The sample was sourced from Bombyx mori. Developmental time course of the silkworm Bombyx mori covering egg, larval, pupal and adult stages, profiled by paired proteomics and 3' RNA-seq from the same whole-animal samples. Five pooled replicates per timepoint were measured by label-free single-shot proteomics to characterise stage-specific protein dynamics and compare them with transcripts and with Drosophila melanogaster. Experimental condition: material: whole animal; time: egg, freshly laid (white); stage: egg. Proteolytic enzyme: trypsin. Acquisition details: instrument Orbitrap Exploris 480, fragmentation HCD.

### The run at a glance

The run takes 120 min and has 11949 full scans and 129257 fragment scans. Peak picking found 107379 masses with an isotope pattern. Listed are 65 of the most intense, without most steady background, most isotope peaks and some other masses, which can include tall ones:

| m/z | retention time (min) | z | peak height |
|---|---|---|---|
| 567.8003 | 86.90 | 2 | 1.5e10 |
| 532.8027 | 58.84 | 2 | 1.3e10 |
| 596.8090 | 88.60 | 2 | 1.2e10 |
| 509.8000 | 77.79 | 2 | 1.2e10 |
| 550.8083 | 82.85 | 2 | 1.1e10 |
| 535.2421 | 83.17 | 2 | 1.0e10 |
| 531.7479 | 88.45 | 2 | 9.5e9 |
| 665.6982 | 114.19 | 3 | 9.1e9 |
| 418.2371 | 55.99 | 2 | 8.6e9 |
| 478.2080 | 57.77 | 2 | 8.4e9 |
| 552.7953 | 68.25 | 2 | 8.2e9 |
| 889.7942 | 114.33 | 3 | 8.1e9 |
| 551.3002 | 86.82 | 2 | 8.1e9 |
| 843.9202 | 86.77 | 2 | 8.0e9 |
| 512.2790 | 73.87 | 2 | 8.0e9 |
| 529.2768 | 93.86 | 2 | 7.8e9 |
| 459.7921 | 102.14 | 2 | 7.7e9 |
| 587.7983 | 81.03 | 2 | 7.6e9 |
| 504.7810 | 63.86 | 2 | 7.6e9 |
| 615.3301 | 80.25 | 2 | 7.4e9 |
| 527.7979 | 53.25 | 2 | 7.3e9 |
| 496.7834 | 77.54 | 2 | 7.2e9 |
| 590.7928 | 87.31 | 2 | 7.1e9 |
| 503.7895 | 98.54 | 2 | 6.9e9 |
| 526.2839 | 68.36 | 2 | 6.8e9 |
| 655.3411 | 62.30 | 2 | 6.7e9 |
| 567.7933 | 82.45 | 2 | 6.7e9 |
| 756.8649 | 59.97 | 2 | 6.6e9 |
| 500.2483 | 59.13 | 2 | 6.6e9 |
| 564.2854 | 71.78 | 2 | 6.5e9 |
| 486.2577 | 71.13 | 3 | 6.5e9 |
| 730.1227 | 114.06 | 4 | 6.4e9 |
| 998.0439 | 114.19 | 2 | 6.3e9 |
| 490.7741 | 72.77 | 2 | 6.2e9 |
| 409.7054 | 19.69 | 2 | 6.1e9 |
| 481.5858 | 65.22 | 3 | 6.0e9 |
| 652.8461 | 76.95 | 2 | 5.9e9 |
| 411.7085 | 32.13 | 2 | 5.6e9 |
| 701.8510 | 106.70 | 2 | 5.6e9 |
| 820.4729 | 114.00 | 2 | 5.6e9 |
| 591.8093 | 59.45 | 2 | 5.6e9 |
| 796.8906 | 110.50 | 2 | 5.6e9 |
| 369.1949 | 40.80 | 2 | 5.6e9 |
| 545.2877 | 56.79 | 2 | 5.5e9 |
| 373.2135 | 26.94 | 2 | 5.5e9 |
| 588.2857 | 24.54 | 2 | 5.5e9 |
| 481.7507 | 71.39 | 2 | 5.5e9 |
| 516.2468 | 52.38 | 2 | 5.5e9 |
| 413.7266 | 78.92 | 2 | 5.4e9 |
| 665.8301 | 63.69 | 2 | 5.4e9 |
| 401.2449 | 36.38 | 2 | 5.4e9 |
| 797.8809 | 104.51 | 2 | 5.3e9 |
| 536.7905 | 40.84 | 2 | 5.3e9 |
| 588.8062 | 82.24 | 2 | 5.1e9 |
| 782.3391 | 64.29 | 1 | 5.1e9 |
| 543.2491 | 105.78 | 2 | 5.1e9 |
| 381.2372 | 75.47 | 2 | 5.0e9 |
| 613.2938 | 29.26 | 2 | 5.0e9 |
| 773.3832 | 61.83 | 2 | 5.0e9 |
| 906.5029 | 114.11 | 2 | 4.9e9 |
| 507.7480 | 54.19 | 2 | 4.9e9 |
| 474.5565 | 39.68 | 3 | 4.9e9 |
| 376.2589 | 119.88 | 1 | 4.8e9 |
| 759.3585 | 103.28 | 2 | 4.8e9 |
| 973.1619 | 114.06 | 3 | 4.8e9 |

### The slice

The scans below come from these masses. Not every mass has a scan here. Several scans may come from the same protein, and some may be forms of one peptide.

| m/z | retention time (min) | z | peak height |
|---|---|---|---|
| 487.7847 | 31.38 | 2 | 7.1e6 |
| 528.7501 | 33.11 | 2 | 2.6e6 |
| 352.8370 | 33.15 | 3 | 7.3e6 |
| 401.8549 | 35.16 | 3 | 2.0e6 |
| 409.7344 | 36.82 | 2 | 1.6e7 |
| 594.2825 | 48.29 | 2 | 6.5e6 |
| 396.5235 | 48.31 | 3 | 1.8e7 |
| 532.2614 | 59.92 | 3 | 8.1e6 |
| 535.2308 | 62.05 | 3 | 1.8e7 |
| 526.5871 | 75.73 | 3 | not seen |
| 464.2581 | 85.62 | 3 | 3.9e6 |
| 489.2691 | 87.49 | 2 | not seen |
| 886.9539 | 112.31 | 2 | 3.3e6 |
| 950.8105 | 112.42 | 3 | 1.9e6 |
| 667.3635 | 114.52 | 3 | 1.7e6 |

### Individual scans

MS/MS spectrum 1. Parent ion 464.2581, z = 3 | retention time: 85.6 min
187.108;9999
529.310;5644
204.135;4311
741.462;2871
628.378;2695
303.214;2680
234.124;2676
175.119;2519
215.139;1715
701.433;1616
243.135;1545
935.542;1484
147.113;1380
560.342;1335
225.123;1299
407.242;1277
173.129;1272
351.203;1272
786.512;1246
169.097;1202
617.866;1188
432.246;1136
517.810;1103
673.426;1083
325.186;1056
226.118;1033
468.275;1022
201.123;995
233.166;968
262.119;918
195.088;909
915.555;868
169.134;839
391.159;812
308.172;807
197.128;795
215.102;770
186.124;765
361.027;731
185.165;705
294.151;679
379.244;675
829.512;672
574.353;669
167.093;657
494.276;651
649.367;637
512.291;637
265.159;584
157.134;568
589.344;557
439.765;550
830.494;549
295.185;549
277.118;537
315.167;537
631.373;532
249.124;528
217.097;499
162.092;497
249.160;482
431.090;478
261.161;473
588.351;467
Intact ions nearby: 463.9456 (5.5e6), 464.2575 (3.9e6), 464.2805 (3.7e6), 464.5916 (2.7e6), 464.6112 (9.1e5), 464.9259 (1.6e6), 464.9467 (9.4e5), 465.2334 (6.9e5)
Possible peptides:
- DVNFELIKVEGK (confidence 99%)
Source protein: T-complex protein 1 subunit epsilon (101743807, A0A8R1WPM8)
Fragment assignments:
187.108;9999 (a2)
529.310;5644 (none)
204.135;4311 (y2)
741.462;2871 (none)
628.378;2695 (none)
303.214;2680 (none)
234.124;2676 (none)
175.119;2519 (none)
215.139;1715 (none)
701.433;1616 (none)
243.135;1545 (none)
935.542;1484 (none)
147.113;1380 (y1)
560.342;1335 (y5)
225.123;1299 (none)
407.242;1277 (none)
173.129;1272 (none)
351.203;1272 (none)
786.512;1246 (y7)
169.097;1202 (none)
617.866;1188 (none)
432.246;1136 (y4)
517.810;1103 (none)
673.426;1083 (y6)
325.186;1056 (none)
226.118;1033 (none)
468.275;1022 (none)
201.123;995 (none)
233.166;968 (none)
262.119;918 (none)
195.088;909 (none)
915.555;868 (y8)
169.134;839 (none)
391.159;812 (none)
308.172;807 (none)
197.128;795 (none)
215.102;770 (b2)
186.124;765 (y2-H2O)
361.027;731 (none)
185.165;705 (none)
294.151;679 (none)
379.244;675 (none)
829.512;672 (none)
574.353;669 (none)
167.093;657 (y3++)
494.276;651 (none)
649.367;637 (none)
512.291;637 (none)
265.159;584 (none)
157.134;568 (none)
589.344;557 (none)
439.765;550 (none)
830.494;549 (none)
295.185;549 (none)
277.118;537 (none)
315.167;537 (y3-H2O)
631.373;532 (none)
249.124;528 (none)
217.097;499 (none)
162.092;497 (none)
249.160;482 (none)
431.090;478 (none)
261.161;473 (none)
588.351;467 (none)

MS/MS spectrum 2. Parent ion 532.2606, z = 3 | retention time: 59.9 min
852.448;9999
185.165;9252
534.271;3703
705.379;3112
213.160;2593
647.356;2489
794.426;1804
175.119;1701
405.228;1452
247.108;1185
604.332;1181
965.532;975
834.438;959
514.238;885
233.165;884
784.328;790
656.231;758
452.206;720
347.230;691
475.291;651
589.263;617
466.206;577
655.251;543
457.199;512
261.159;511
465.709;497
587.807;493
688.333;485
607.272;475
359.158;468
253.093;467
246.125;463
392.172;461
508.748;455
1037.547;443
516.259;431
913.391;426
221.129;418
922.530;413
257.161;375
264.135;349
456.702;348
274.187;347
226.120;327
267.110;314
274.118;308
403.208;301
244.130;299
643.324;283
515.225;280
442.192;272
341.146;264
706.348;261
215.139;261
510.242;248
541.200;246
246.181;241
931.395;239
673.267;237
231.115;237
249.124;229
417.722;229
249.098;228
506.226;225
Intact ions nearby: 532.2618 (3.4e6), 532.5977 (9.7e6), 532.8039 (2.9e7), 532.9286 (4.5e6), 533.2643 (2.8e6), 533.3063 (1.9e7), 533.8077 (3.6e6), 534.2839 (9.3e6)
Possible peptides:
- QYEHDKFIEMVR (confidence 99%)
Source protein: T-complex protein 1 subunit epsilon (101743807, A0A8R1WPM8)
Fragment assignments:
852.448;9999 (none)
185.165;9252 (none)
534.271;3703 (y4)
705.379;3112 (none)
213.160;2593 (none)
647.356;2489 (y5)
794.426;1804 (y6)
175.119;1701 (y1)
405.228;1452 (y3)
247.108;1185 (none)
604.332;1181 (none)
965.532;975 (none)
834.438;959 (none)
514.238;885 (none)
233.165;884 (none)
784.328;790 (b6-NH3)
656.231;758 (b5-NH3)
452.206;720 (none)
347.230;691 (none)
475.291;651 (none)
589.263;617 (none)
466.206;577 (b7-NH3++)
655.251;543 (b5-H2O)
457.199;512 (none)
261.159;511 (none)
465.709;497 (b7-H2O++)
587.807;493 (y9++)
688.333;485 (none)
607.272;475 (none)
359.158;468 (none)
253.093;467 (none)
246.125;463 (none)
392.172;461 (b6-H2O++)
508.748;455 (none)
1037.547;443 (y8)
516.259;431 (y4-H2O)
913.391;426 (none)
221.129;418 (none)
922.530;413 (none)
257.161;375 (y2-NH3)
264.135;349 (a2)
456.702;348 (none)
274.187;347 (y2)
226.120;327 (none)
267.110;314 (none)
274.118;308 (b2-H2O)
403.208;301 (none)
244.130;299 (none)
643.324;283 (y10-H2O++)
515.225;280 (none)
442.192;272 (none)
341.146;264 (none)
706.348;261 (none)
215.139;261 (none)
510.242;248 (none)
541.200;246 (b4-NH3)
246.181;241 (none)
931.395;239 (b7-NH3)
673.267;237 (none)
231.115;237 (none)
249.124;229 (none)
417.722;229 (none)
249.098;228 (none)
506.226;225 (none)
Probable second peptide in the scan: VIFTEQTVK (2+, m/z 532.80): b2 213.160, y2 246.181, y3 347.230, y4 475.291, y5 604.332, y6 705.379, y7 852.448, y8 965.532

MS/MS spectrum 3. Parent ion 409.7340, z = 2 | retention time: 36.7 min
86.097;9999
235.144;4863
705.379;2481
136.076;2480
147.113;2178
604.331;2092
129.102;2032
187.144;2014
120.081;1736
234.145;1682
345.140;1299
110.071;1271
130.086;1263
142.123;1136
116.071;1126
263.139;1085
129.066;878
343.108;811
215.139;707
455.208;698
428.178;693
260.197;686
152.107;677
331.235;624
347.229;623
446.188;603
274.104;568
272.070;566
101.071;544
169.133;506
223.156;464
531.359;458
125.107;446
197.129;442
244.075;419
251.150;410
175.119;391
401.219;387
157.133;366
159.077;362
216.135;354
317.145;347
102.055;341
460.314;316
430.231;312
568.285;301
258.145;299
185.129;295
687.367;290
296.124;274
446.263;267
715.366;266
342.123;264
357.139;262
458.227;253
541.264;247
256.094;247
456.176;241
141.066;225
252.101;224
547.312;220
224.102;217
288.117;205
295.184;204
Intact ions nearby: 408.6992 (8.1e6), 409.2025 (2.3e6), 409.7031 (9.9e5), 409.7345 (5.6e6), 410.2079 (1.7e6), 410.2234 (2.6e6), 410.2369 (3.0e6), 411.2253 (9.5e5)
Possible peptides:
- LTGTDAIK (confidence 99%)
Source protein: T-complex protein 1 subunit epsilon (101743807, A0A8R1WPM8)
Fragment assignments:
86.097;9999 (imm(L/I))
235.144;4863 (none)
705.379;2481 (y7)
136.076;2480 (none)
147.113;2178 (y1)
604.331;2092 (y6)
129.102;2032 (y1-H2O)
187.144;2014 (a2)
120.081;1736 (none)
234.145;1682 (none)
345.140;1299 (int GTDA)
110.071;1271 (none)
130.086;1263 (y1-NH3)
142.123;1136 (none)
116.071;1126 (none)
263.139;1085 (none)
129.066;878 (none)
343.108;811 (none)
215.139;707 (b2)
455.208;698 (none)
428.178;693 (none)
260.197;686 (y2)
152.107;677 (none)
331.235;624 (y3)
347.229;623 (none)
446.188;603 (none)
274.104;568 (int GTD)
272.070;566 (none)
101.071;544 (none)
169.133;506 (none)
223.156;464 (none)
531.359;458 (none)
125.107;446 (none)
197.129;442 (b2-H2O)
244.075;419 (none)
251.150;410 (none)
175.119;391 (none)
401.219;387 (p-NH3++)
157.133;366 (int AI-CO)
159.077;362 (int TG)
216.135;354 (none)
317.145;347 (none)
102.055;341 (none)
460.314;316 (none)
430.231;312 (none)
568.285;301 (none)
258.145;299 (none)
185.129;295 (int AI)
687.367;290 (y7-H2O)
296.124;274 (none)
446.263;267 (y4)
715.366;266 (none)
342.123;264 (none)
357.139;262 (none)
458.227;253 (none)
541.264;247 (b6-H2O)
256.094;247 (int GTD-H2O)
456.176;241 (none)
141.066;225 (int TG-H2O)
252.101;224 (none)
547.312;220 (y5)
224.102;217 (none)
288.117;205 (int TDA)
295.184;204 (none)

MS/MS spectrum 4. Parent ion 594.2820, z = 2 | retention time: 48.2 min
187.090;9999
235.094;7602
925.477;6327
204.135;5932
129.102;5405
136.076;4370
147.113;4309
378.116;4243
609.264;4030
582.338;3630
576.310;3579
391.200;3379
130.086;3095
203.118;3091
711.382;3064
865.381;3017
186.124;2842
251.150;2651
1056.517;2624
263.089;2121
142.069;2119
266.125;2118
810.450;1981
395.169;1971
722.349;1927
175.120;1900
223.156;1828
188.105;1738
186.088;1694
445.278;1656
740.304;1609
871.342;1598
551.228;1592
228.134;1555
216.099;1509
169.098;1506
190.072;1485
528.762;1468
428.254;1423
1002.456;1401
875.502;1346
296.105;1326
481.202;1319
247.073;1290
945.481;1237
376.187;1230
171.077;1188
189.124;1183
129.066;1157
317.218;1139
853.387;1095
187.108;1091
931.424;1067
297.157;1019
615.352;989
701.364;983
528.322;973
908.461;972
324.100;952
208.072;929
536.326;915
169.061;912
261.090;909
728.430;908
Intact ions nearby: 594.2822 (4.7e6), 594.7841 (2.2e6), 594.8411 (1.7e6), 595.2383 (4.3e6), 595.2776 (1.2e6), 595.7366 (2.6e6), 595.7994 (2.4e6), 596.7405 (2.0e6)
Possible peptides:
- MMDVEHQIGK (confidence 99%)
Source protein: T-complex protein 1 subunit epsilon (101743807, A0A8R1WPM8)
Fragment assignments:
187.090;9999 (none)
235.094;7602 (a2)
925.477;6327 (y8)
204.135;5932 (y2)
129.102;5405 (y1-H2O)
136.076;4370 (none)
147.113;4309 (y1)
378.116;4243 (b3)
609.264;4030 (none)
582.338;3630 (y5)
576.310;3579 (none)
391.200;3379 (none)
130.086;3095 (y1-NH3)
203.118;3091 (none)
711.382;3064 (y6)
865.381;3017 (none)
186.124;2842 (y2-H2O)
251.150;2651 (none)
1056.517;2624 (y9)
263.089;2121 (b2)
142.069;2119 (none)
266.125;2118 (none)
810.450;1981 (y7)
395.169;1971 (int EHQ)
722.349;1927 (none)
175.120;1900 (none)
223.156;1828 (none)
188.105;1738 (none)
186.088;1694 (none)
445.278;1656 (y4)
740.304;1609 (none)
871.342;1598 (b7)
551.228;1592 (none)
228.134;1555 (none)
216.099;1509 (none)
169.098;1506 (none)
190.072;1485 (none)
528.762;1468 (y9++)
428.254;1423 (y4-NH3)
1002.456;1401 (none)
875.502;1346 (none)
296.105;1326 (none)
481.202;1319 (int DVEH)
247.073;1290 (none)
945.481;1237 (none)
376.187;1230 (none)
171.077;1188 (none)
189.124;1183 (none)
129.066;1157 (none)
317.218;1139 (y3)
853.387;1095 (none)
187.108;1091 (y2-NH3)
931.424;1067 (none)
297.157;1019 (none)
615.352;989 (none)
701.364;983 (none)
528.322;973 (none)
908.461;972 (none)
324.100;952 (none)
208.072;929 (none)
536.326;915 (none)
169.061;912 (none)
261.090;909 (none)
728.430;908 (none)

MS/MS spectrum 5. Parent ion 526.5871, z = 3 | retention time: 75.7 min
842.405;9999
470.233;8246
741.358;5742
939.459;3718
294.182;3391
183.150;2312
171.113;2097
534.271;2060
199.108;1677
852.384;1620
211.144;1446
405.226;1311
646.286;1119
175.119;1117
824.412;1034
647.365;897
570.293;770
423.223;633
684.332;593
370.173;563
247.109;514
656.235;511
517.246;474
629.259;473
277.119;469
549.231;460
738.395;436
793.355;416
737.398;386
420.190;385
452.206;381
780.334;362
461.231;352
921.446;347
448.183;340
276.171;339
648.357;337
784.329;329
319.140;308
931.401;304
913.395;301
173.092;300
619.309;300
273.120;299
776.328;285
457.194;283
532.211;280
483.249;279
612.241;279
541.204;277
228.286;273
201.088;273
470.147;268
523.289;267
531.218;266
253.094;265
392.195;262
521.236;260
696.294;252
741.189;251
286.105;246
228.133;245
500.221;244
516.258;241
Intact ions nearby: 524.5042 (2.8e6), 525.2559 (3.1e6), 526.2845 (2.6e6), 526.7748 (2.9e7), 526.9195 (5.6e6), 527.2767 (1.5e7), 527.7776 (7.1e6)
Relative to scan 2, this peptide measures about 17.02 Da lighter. Shared peaks include scan 2's y1, y3, y4 and y5.
Possible peptides:
- [Gln->pyro-Glu]-QYEHDKFIEMVR (confidence 90%)
Source protein: T-complex protein 1 subunit epsilon (101743807, A0A8R1WPM8)
Fragment assignments:
842.405;9999 (none)
470.233;8246 (none)
741.358;5742 (none)
939.459;3718 (none)
294.182;3391 (none)
183.150;2312 (none)
171.113;2097 (none)
534.271;2060 (y4)
199.108;1677 (none)
852.384;1620 (none)
211.144;1446 (none)
405.226;1311 (y3)
646.286;1119 (none)
175.119;1117 (y1)
824.412;1034 (none)
647.365;897 (y5)
570.293;770 (none)
423.223;633 (none)
684.332;593 (none)
370.173;563 (none)
247.109;514 (a2)
656.235;511 (b5)
517.246;474 (y4-NH3)
629.259;473 (none)
277.119;469 (none)
549.231;460 (none)
738.395;436 (none)
793.355;416 (none)
737.398;386 (none)
420.190;385 (none)
452.206;381 (none)
780.334;362 (none)
461.231;352 (none)
921.446;347 (none)
448.183;340 (none)
276.171;339 (none)
648.357;337 (none)
784.329;329 (b6)
319.140;308 (none)
931.401;304 (b7)
913.395;301 (b7-H2O)
173.092;300 (none)
619.309;300 (none)
273.120;299 (none)
776.328;285 (none)
457.194;283 (b7-H2O++)
532.211;280 (none)
483.249;279 (none)
612.241;279 (none)
541.204;277 (b4)
228.286;273 (none)
201.088;273 (none)
470.147;268 (none)
523.289;267 (none)
531.218;266 (none)
253.094;265 (none)
392.195;262 (none)
521.236;260 (none)
696.294;252 (none)
741.189;251 (none)
286.105;246 (none)
228.133;245 (none)
500.221;244 (none)
516.258;241 (y4-H2O)

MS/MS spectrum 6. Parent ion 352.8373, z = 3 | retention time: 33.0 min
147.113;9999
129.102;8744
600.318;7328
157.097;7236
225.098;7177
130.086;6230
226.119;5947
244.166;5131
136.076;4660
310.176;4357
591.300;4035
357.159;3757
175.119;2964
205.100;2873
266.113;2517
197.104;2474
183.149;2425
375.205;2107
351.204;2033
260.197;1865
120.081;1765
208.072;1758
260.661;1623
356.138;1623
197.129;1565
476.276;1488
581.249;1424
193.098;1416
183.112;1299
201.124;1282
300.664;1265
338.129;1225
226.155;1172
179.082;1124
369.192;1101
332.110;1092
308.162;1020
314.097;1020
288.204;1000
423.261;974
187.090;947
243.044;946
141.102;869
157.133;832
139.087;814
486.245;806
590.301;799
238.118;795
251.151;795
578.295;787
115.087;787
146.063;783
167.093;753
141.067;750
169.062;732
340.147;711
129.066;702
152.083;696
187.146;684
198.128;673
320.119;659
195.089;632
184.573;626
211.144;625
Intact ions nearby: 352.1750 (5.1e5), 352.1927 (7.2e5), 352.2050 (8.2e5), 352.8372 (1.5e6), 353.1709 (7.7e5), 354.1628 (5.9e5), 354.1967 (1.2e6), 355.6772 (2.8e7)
Possible peptides:
- TMSHPQMPK (confidence 99%)
Source protein: T-complex protein 1 subunit epsilon (101743807, A0A8R1WPM8)
Fragment assignments:
147.113;9999 (y1)
129.102;8744 (y1-H2O)
600.318;7328 (y5)
157.097;7236 (none)
225.098;7177 (none)
130.086;6230 (y1-NH3)
226.119;5947 (none)
244.166;5131 (y2)
136.076;4660 (none)
310.176;4357 (none)
591.300;4035 (none)
357.159;3757 (int PQM)
175.119;2964 (none)
205.100;2873 (a2)
266.113;2517 (none)
197.104;2474 (none)
183.149;2425 (none)
375.205;2107 (y3)
351.204;2033 (none)
260.197;1865 (none)
120.081;1765 (none)
208.072;1758 (none)
260.661;1623 (none)
356.138;1623 (int MSH)
197.129;1565 (none)
476.276;1488 (none)
581.249;1424 (none)
193.098;1416 (none)
183.112;1299 (none)
201.124;1282 (none)
300.664;1265 (y5++)
338.129;1225 (int MSH-H2O)
226.155;1172 (y2-H2O)
179.082;1124 (none)
369.192;1101 (y6++)
332.110;1092 (none)
308.162;1020 (none)
314.097;1020 (none)
288.204;1000 (none)
423.261;974 (none)
187.090;947 (none)
243.044;946 (none)
141.102;869 (none)
157.133;832 (none)
139.087;814 (none)
486.245;806 (none)
590.301;799 (none)
238.118;795 (none)
251.151;795 (none)
578.295;787 (none)
115.087;787 (none)
146.063;783 (none)
167.093;753 (none)
141.067;750 (none)
169.062;732 (none)
340.147;711 (none)
129.066;702 (none)
152.083;696 (none)
187.146;684 (none)
198.128;673 (none)
320.119;659 (none)
195.089;632 (none)
184.573;626 (none)
211.144;625 (none)

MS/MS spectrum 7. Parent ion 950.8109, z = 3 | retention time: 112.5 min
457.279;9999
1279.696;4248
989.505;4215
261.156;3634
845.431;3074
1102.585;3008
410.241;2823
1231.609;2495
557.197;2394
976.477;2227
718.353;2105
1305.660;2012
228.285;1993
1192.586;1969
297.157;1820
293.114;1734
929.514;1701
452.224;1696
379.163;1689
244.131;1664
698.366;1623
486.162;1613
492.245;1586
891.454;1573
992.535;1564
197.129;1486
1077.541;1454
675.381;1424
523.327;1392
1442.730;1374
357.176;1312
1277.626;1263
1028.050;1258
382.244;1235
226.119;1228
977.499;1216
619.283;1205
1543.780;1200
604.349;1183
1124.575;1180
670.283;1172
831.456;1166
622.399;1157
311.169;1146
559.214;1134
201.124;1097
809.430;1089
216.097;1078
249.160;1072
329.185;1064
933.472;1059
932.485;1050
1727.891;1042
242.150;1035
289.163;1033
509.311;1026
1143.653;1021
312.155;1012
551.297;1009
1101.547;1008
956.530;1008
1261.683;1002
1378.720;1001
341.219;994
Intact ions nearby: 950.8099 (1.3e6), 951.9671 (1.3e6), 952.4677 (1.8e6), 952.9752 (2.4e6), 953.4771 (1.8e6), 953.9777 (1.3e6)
Possible peptides:
- IADGYEM[Oxidation]AAALALTHLDSVSEAFPVNK at M+1 (confidence 99%)
Source protein: T-complex protein 1 subunit epsilon (101743807, A0A8R1WPM8)
Fragment assignments:
457.279;9999 (y4)
1279.696;4248 (none)
989.505;4215 (none)
261.156;3634 (y2)
845.431;3074 (none)
1102.585;3008 (none)
410.241;2823 (none)
1231.609;2495 (none)
557.197;2394 (none)
976.477;2227 (none)
718.353;2105 (none)
1305.660;2012 (y12)
228.285;1993 (none)
1192.586;1969 (y11)
297.157;1820 (none)
293.114;1734 (none)
929.514;1701 (none)
452.224;1696 (none)
379.163;1689 (none)
244.131;1664 (y2-NH3)
698.366;1623 (none)
486.162;1613 (none)
492.245;1586 (none)
891.454;1573 (y8)
992.535;1564 (none)
197.129;1486 (none)
1077.541;1454 (y10)
675.381;1424 (y6)
523.327;1392 (none)
1442.730;1374 (y13)
357.176;1312 (b4)
1277.626;1263 (none)
1028.050;1258 (none)
382.244;1235 (none)
226.119;1228 (none)
977.499;1216 (none)
619.283;1205 (none)
1543.780;1200 (y14)
604.349;1183 (y5)
1124.575;1180 (none)
670.283;1172 (none)
831.456;1166 (none)
622.399;1157 (none)
311.169;1146 (int PVN)
559.214;1134 (none)
201.124;1097 (none)
809.430;1089 (none)
216.097;1078 (none)
249.160;1072 (none)
329.185;1064 (a4)
933.472;1059 (none)
932.485;1050 (none)
1727.891;1042 (y16)
242.150;1035 (none)
289.163;1033 (none)
509.311;1026 (none)
1143.653;1021 (none)
312.155;1012 (none)
551.297;1009 (none)
1101.547;1008 (none)
956.530;1008 (y18++)
1261.683;1002 (none)
1378.720;1001 (none)
341.219;994 (none)

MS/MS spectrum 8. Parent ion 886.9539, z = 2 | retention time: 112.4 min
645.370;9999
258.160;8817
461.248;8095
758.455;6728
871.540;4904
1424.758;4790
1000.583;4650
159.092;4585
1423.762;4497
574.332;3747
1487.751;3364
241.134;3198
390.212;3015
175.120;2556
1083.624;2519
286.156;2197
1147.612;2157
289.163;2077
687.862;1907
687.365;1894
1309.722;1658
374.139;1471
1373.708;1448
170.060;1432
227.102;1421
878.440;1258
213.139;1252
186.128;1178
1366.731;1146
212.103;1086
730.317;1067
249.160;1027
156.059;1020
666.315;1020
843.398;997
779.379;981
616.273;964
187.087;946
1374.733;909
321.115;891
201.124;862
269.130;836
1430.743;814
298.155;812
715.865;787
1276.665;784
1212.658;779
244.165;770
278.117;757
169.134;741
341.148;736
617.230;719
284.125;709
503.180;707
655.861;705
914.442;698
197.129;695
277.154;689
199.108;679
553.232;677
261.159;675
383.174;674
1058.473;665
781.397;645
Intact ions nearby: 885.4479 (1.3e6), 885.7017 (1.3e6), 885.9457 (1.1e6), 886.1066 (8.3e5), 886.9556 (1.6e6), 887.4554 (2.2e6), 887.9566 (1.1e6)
Possible peptides:
- WVGGPEM[Oxidation]ELIAIATGGR (confidence 99%)
Source protein: T-complex protein 1 subunit epsilon (101743807, A0A8R1WPM8)
Fragment assignments:
645.370;9999 (y7)
258.160;8817 (a2)
461.248;8095 (y5)
758.455;6728 (y8)
871.540;4904 (y9)
1424.758;4790 (y15-CH4SO isotope)
1000.583;4650 (y10)
159.092;4585 (imm(W))
1423.762;4497 (y15-CH4SO)
574.332;3747 (y6)
1487.751;3364 (y15)
241.134;3198 (none)
390.212;3015 (y4)
175.120;2556 (y1)
1083.624;2519 (y11-CH4SO)
286.156;2197 (b2)
1147.612;2157 (y11)
289.163;2077 (y3)
687.862;1907 (y13++ isotope)
687.365;1894 (y13++)
1309.722;1658 (y13-CH4SO)
374.139;1471 (int PEM[Oxidation])
1373.708;1448 (y13)
170.060;1432 (none)
227.102;1421 (int PE)
878.440;1258 (p-NH3++)
213.139;1252 (none)
186.128;1178 (none)
1366.731;1146 (y14-CH4SO)
212.103;1086 (int GGP)
730.317;1067 (none)
249.160;1027 (none)
156.059;1020 (none)
666.315;1020 (none)
843.398;997 (none)
779.379;981 (none)
616.273;964 (none)
187.087;946 (none)
1374.733;909 (none)
321.115;891 (none)
201.124;862 (none)
269.130;836 (none)
1430.743;814 (y14)
298.155;812 (none)
715.865;787 (y14++)
1276.665;784 (y12)
1212.658;779 (y12-CH4SO)
244.165;770 (none)
278.117;757 (none)
169.134;741 (none)
341.148;736 (int GGPE)
617.230;719 (none)
284.125;709 (int GPE)
503.180;707 (int PEM[Oxidation]E)
655.861;705 (none)
914.442;698 (none)
197.129;695 (none)
277.154;689 (none)
199.108;679 (int PE-CO)
553.232;677 (none)
261.159;675 (none)
383.174;674 (none)
1058.473;665 (none)
781.397;645 (none)

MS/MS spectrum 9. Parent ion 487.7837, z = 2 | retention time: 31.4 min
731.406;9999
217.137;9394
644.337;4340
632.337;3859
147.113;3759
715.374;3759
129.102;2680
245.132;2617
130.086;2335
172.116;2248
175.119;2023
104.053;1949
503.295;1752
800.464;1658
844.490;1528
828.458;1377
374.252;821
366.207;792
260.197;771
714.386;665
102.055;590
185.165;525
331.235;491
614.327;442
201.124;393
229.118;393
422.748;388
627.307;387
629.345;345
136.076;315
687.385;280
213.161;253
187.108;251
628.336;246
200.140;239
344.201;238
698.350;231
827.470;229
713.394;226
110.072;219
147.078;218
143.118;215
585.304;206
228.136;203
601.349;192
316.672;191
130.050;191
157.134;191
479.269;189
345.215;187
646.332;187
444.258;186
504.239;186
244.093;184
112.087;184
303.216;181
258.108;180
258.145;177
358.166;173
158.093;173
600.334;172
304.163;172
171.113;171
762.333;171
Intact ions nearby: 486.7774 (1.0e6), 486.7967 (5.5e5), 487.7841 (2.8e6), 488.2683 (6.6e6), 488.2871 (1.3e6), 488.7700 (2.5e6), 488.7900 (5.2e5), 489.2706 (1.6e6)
Relative to scan 3, this peptide measures about 156.10 Da heavier. Shared peaks include scan 3's y1, y2 and y3.
Possible peptides:
- RLTGTDAIK (confidence 90%)
Source protein: T-complex protein 1 subunit epsilon (101743807, A0A8R1WPM8)
Fragment assignments:
731.406;9999 (none)
217.137;9394 (none)
644.337;4340 (b6)
632.337;3859 (none)
147.113;3759 (y1)
715.374;3759 (b7)
129.102;2680 (y1-H2O)
245.132;2617 (none)
130.086;2335 (y1-NH3)
172.116;2248 (none)
175.119;2023 (none)
104.053;1949 (none)
503.295;1752 (none)
800.464;1658 (a8)
844.490;1528 (none)
828.458;1377 (b8)
374.252;821 (none)
366.207;792 (none)
260.197;771 (y2)
714.386;665 (none)
102.055;590 (none)
185.165;525 (none)
331.235;491 (y3)
614.327;442 (none)
201.124;393 (none)
229.118;393 (none)
422.748;388 (none)
627.307;387 (b6-NH3)
629.345;345 (none)
136.076;315 (none)
687.385;280 (none)
213.161;253 (none)
187.108;251 (none)
628.336;246 (none)
200.140;239 (none)
344.201;238 (none)
698.350;231 (b7-NH3)
827.470;229 (none)
713.394;226 (none)
110.072;219 (none)
147.078;218 (none)
143.118;215 (none)
585.304;206 (none)
228.136;203 (none)
601.349;192 (none)
316.672;191 (none)
130.050;191 (none)
157.134;191 (none)
479.269;189 (p-NH3++)
345.215;187 (none)
646.332;187 (none)
444.258;186 (none)
504.239;186 (none)
244.093;184 (none)
112.087;184 (imm(R-NH3))
303.216;181 (none)
258.108;180 (none)
258.145;177 (none)
358.166;173 (none)
158.093;173 (none)
600.334;172 (none)
304.163;172 (none)
171.113;171 (none)
762.333;171 (none)
Probable second peptide in the scan: MIVEEAKR (2+, m/z 488.27): y1 175.119, b2 245.132, y2 303.216, b3 344.201, y3 374.252, y4 503.295, y5 632.337, y6 731.406, y7 844.490

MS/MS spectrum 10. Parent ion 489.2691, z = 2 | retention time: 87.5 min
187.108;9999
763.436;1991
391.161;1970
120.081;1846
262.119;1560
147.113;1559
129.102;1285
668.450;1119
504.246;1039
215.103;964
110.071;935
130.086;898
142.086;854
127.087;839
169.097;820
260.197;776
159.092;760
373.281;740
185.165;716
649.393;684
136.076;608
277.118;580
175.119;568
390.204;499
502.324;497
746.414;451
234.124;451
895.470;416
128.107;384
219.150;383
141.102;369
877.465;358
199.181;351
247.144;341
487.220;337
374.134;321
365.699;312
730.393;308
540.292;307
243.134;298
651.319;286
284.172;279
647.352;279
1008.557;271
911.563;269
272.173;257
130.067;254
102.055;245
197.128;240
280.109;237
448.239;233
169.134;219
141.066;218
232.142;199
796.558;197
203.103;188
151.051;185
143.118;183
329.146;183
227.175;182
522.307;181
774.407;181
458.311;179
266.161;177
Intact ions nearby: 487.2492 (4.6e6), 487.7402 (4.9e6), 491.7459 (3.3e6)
Relative to scan 1, the neutral mass is about 413.23 Da lighter. Recurring here: scan 1's b2 and y1. Moved by the same mass: scan 1's y6 to 260.197 (y2 here), y7 to 373.281 (y3 here), y8 to 502.324 (y4 here).
Possible peptides:
- DVNFELIK (confidence 99%)
Source protein: T-complex protein 1 subunit epsilon (101743807, A0A8R1WPM8)
Fragment assignments:
187.108;9999 (a2)
763.436;1991 (y6)
391.161;1970 (int NFE)
120.081;1846 (imm(F))
262.119;1560 (int NF)
147.113;1559 (y1)
129.102;1285 (y1-H2O)
668.450;1119 (none)
504.246;1039 (int NFEL)
215.103;964 (b2)
110.071;935 (none)
130.086;898 (y1-NH3)
142.086;854 (none)
127.087;839 (none)
169.097;820 (none)
260.197;776 (y2)
159.092;760 (none)
373.281;740 (y3)
185.165;716 (none)
649.393;684 (y5)
136.076;608 (none)
277.118;580 (int FE)
175.119;568 (none)
390.204;499 (int FEL)
502.324;497 (y4)
746.414;451 (y6-NH3)
234.124;451 (int NF-CO)
895.470;416 (none)
128.107;384 (none)
219.150;383 (none)
141.102;369 (none)
877.465;358 (none)
199.181;351 (int LI-CO)
247.144;341 (none)
487.220;337 (none)
374.134;321 (none)
365.699;312 (none)
730.393;308 (none)
540.292;307 (none)
243.134;298 (int EL)
651.319;286 (none)
284.172;279 (none)
647.352;279 (none)
1008.557;271 (none)
911.563;269 (none)
272.173;257 (none)
130.067;254 (none)
102.055;245 (imm(E))
197.128;240 (none)
280.109;237 (none)
448.239;233 (none)
169.134;219 (none)
141.066;218 (none)
232.142;199 (none)
796.558;197 (none)
203.103;188 (none)
151.051;185 (none)
143.118;183 (none)
329.146;183 (b3)
227.175;182 (int LI)
522.307;181 (none)
774.407;181 (none)
458.311;179 (none)
266.161;177 (none)

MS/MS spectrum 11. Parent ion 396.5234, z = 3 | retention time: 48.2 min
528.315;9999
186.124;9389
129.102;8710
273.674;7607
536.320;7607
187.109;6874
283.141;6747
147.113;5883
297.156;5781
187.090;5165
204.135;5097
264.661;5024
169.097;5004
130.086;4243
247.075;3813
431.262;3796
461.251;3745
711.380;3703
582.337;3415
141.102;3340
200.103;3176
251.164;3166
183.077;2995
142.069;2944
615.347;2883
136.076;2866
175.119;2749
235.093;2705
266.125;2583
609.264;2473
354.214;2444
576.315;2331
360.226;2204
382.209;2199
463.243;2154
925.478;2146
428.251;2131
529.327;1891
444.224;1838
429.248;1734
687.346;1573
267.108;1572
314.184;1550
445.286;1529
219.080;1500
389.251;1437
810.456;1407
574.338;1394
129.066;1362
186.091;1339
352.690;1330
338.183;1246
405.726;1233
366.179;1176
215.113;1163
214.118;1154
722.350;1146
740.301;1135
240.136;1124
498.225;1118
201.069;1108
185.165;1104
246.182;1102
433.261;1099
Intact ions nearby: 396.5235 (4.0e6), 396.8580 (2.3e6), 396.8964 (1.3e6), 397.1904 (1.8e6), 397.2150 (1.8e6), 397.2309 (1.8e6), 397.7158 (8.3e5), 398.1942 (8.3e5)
Same neutral mass as scan 4, at another charge and at about the same time. The peaks in common include scan 4's y1, y2, y4, y5, y6, y7 and y8.
Possible peptides:
- MMDVEHQIGK (confidence 99%)
Source protein: T-complex protein 1 subunit epsilon (101743807, A0A8R1WPM8)
Fragment assignments:
528.315;9999 (none)
186.124;9389 (y2-H2O)
129.102;8710 (y1-H2O)
273.674;7607 (none)
536.320;7607 (none)
187.109;6874 (y2-NH3)
283.141;6747 (none)
147.113;5883 (y1)
297.156;5781 (none)
187.090;5165 (none)
204.135;5097 (y2)
264.661;5024 (none)
169.097;5004 (none)
130.086;4243 (y1-NH3)
247.075;3813 (none)
431.262;3796 (none)
461.251;3745 (none)
711.380;3703 (y6)
582.337;3415 (y5)
141.102;3340 (none)
200.103;3176 (none)
251.164;3166 (none)
183.077;2995 (none)
142.069;2944 (none)
615.347;2883 (none)
136.076;2866 (none)
175.119;2749 (none)
235.093;2705 (a2)
266.125;2583 (none)
609.264;2473 (none)
354.214;2444 (none)
576.315;2331 (none)
360.226;2204 (none)
382.209;2199 (none)
463.243;2154 (y8++)
925.478;2146 (y8)
428.251;2131 (y4-NH3)
529.327;1891 (none)
444.224;1838 (none)
429.248;1734 (none)
687.346;1573 (none)
267.108;1572 (none)
314.184;1550 (none)
445.286;1529 (y4)
219.080;1500 (none)
389.251;1437 (none)
810.456;1407 (y7)
574.338;1394 (none)
129.066;1362 (none)
186.091;1339 (none)
352.690;1330 (none)
338.183;1246 (none)
405.726;1233 (y7++)
366.179;1176 (int VEH)
215.113;1163 (none)
214.118;1154 (none)
722.350;1146 (none)
740.301;1135 (none)
240.136;1124 (none)
498.225;1118 (none)
201.069;1108 (none)
185.165;1104 (none)
246.182;1102 (none)
433.261;1099 (none)

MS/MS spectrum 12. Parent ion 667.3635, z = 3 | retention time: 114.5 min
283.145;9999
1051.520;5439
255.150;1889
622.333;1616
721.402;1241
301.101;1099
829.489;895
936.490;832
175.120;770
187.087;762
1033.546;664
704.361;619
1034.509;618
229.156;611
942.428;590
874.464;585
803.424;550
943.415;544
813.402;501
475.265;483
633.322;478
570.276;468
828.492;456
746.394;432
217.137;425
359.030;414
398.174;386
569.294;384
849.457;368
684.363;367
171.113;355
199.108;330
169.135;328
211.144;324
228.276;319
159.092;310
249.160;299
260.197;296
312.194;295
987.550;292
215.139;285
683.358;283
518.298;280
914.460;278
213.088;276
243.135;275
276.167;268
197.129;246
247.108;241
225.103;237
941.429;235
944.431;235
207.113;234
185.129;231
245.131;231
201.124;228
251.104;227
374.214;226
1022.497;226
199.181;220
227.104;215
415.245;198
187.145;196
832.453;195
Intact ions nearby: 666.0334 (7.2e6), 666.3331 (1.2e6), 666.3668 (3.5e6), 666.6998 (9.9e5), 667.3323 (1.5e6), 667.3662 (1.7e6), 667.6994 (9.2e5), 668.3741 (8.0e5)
Possible peptides:
- LMAEIAVDAVLAVADLETR (confidence 90%)
Source protein: T-complex protein 1 subunit epsilon (101743807, A0A8R1WPM8)
Fragment assignments:
283.145;9999 (none)
1051.520;5439 (none)
255.150;1889 (none)
622.333;1616 (none)
721.402;1241 (none)
301.101;1099 (none)
829.489;895 (none)
936.490;832 (none)
175.120;770 (y1)
187.087;762 (none)
1033.546;664 (none)
704.361;619 (y6)
1034.509;618 (none)
229.156;611 (none)
942.428;590 (none)
874.464;585 (y8)
803.424;550 (y7)
943.415;544 (none)
813.402;501 (none)
475.265;483 (none)
633.322;478 (y5)
570.276;468 (none)
828.492;456 (none)
746.394;432 (none)
217.137;425 (a2)
359.030;414 (none)
398.174;386 (none)
569.294;384 (none)
849.457;368 (none)
684.363;367 (none)
171.113;355 (none)
199.108;330 (none)
169.135;328 (none)
211.144;324 (none)
228.276;319 (none)
159.092;310 (none)
249.160;299 (none)
260.197;296 (none)
312.194;295 (none)
987.550;292 (y9)
215.139;285 (none)
683.358;283 (none)
518.298;280 (y4)
914.460;278 (b9)
213.088;276 (none)
243.135;275 (none)
276.167;268 (y2)
197.129;246 (none)
247.108;241 (none)
225.103;237 (none)
941.429;235 (none)
944.431;235 (none)
207.113;234 (none)
185.129;231 (none)
245.131;231 (b2)
201.124;228 (none)
251.104;227 (none)
374.214;226 (none)
1022.497;226 (none)
199.181;220 (none)
227.104;215 (none)
415.245;198 (none)
187.145;196 (none)
832.453;195 (none)

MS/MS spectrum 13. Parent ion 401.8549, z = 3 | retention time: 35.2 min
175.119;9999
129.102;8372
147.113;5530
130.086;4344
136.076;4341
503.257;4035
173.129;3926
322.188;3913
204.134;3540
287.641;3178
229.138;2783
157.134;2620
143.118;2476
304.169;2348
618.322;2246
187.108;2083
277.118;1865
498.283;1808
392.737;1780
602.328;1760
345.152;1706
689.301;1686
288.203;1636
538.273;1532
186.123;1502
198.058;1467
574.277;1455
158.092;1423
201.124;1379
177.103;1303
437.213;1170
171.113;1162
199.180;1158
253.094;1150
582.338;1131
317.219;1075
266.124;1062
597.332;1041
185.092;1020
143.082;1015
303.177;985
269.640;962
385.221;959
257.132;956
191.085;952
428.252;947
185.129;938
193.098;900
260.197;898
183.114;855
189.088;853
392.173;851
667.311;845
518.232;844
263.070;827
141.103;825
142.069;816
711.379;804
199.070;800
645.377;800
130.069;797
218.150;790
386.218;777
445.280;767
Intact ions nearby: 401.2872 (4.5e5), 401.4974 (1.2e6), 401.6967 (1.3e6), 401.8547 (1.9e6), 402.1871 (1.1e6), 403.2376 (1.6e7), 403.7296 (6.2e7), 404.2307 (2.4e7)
Relative to scan 4, the neutral mass is about 15.99 Da heavier. Recurring here: that scan's y1, y2, y3, y4, y5 and y6.
Possible peptides:
- M[Oxidation]MDVEHQIGK (confidence 50%)
- MM[Oxidation]DVEHQIGK (confidence 45%)
The fragments leave the site open.
Source protein: T-complex protein 1 subunit epsilon (101743807, A0A8R1WPM8)
Fragment assignments under the best match:
175.119;9999 (none)
129.102;8372 (y1-H2O)
147.113;5530 (y1)
130.086;4344 (y1-NH3)
136.076;4341 (none)
503.257;4035 (none)
173.129;3926 (none)
322.188;3913 (none)
204.134;3540 (y2)
287.641;3178 (none)
229.138;2783 (none)
157.134;2620 (none)
143.118;2476 (none)
304.169;2348 (none)
618.322;2246 (none)
187.108;2083 (y2-NH3)
277.118;1865 (none)
498.283;1808 (none)
392.737;1780 (none)
602.328;1760 (none)
345.152;1706 (none)
689.301;1686 (none)
288.203;1636 (none)
538.273;1532 (none)
186.123;1502 (y2-H2O)
198.058;1467 (none)
574.277;1455 (none)
158.092;1423 (none)
201.124;1379 (none)
177.103;1303 (none)
437.213;1170 (none)
171.113;1162 (none)
199.180;1158 (none)
253.094;1150 (none)
582.338;1131 (y5)
317.219;1075 (y3)
266.124;1062 (none)
597.332;1041 (none)
185.092;1020 (none)
143.082;1015 (none)
303.177;985 (none)
269.640;962 (none)
385.221;959 (none)
257.132;956 (none)
191.085;952 (none)
428.252;947 (y4-NH3)
185.129;938 (none)
193.098;900 (none)
260.197;898 (none)
183.114;855 (none)
189.088;853 (none)
392.173;851 (none)
667.311;845 (none)
518.232;844 (none)
263.070;827 (none)
141.103;825 (none)
142.069;816 (none)
711.379;804 (y6)
199.070;800 (none)
645.377;800 (none)
130.069;797 (none)
218.150;790 (none)
386.218;777 (none)
445.280;767 (y4)

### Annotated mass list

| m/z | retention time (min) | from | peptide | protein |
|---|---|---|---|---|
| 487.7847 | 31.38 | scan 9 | RLTGTDAIK | T-complex protein 1 subunit epsilon (A0A8R1WPM8) |
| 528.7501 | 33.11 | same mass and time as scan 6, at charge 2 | TMSHPQMPK | T-complex protein 1 subunit epsilon (A0A8R1WPM8) |
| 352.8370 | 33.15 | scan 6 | TMSHPQMPK | T-complex protein 1 subunit epsilon (A0A8R1WPM8) |
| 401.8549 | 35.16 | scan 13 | M[Oxidation]MDVEHQIGK (site uncertain) | T-complex protein 1 subunit epsilon (A0A8R1WPM8) |
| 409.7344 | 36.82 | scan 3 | LTGTDAIK | T-complex protein 1 subunit epsilon (A0A8R1WPM8) |
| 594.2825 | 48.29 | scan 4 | MMDVEHQIGK | T-complex protein 1 subunit epsilon (A0A8R1WPM8) |
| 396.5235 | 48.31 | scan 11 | MMDVEHQIGK | T-complex protein 1 subunit epsilon (A0A8R1WPM8) |
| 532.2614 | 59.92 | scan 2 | QYEHDKFIEMVR | T-complex protein 1 subunit epsilon (A0A8R1WPM8) |
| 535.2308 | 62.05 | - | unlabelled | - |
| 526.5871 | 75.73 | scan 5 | [Gln->pyro-Glu]-QYEHDKFIEMVR | T-complex protein 1 subunit epsilon (A0A8R1WPM8) |
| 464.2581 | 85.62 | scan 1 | DVNFELIKVEGK | T-complex protein 1 subunit epsilon (A0A8R1WPM8) |
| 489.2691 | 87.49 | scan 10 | DVNFELIK | T-complex protein 1 subunit epsilon (A0A8R1WPM8) |
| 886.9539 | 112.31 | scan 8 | WVGGPEM[Oxidation]ELIAIATGGR | T-complex protein 1 subunit epsilon (A0A8R1WPM8) |
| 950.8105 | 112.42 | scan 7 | IADGYEM[Oxidation]AAALALTHLDSVSEAFPVNK at M+1 | T-complex protein 1 subunit epsilon (A0A8R1WPM8) |
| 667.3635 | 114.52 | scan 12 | LMAEIAVDAVLAVADLETR | T-complex protein 1 subunit epsilon (A0A8R1WPM8) |

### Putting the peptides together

- Scans 1, 2, 3, 4, 5, 6, 7, 8, 9, 10, 11, 12 and 13: 10 peptides of T-complex protein 1 subunit epsilon (101743807, A0A8R1WPM8). These scans cover residues 28-36, 81-90, 134-160, 185-215, 234-242, 280-291 and 325-341 of its 542 residues.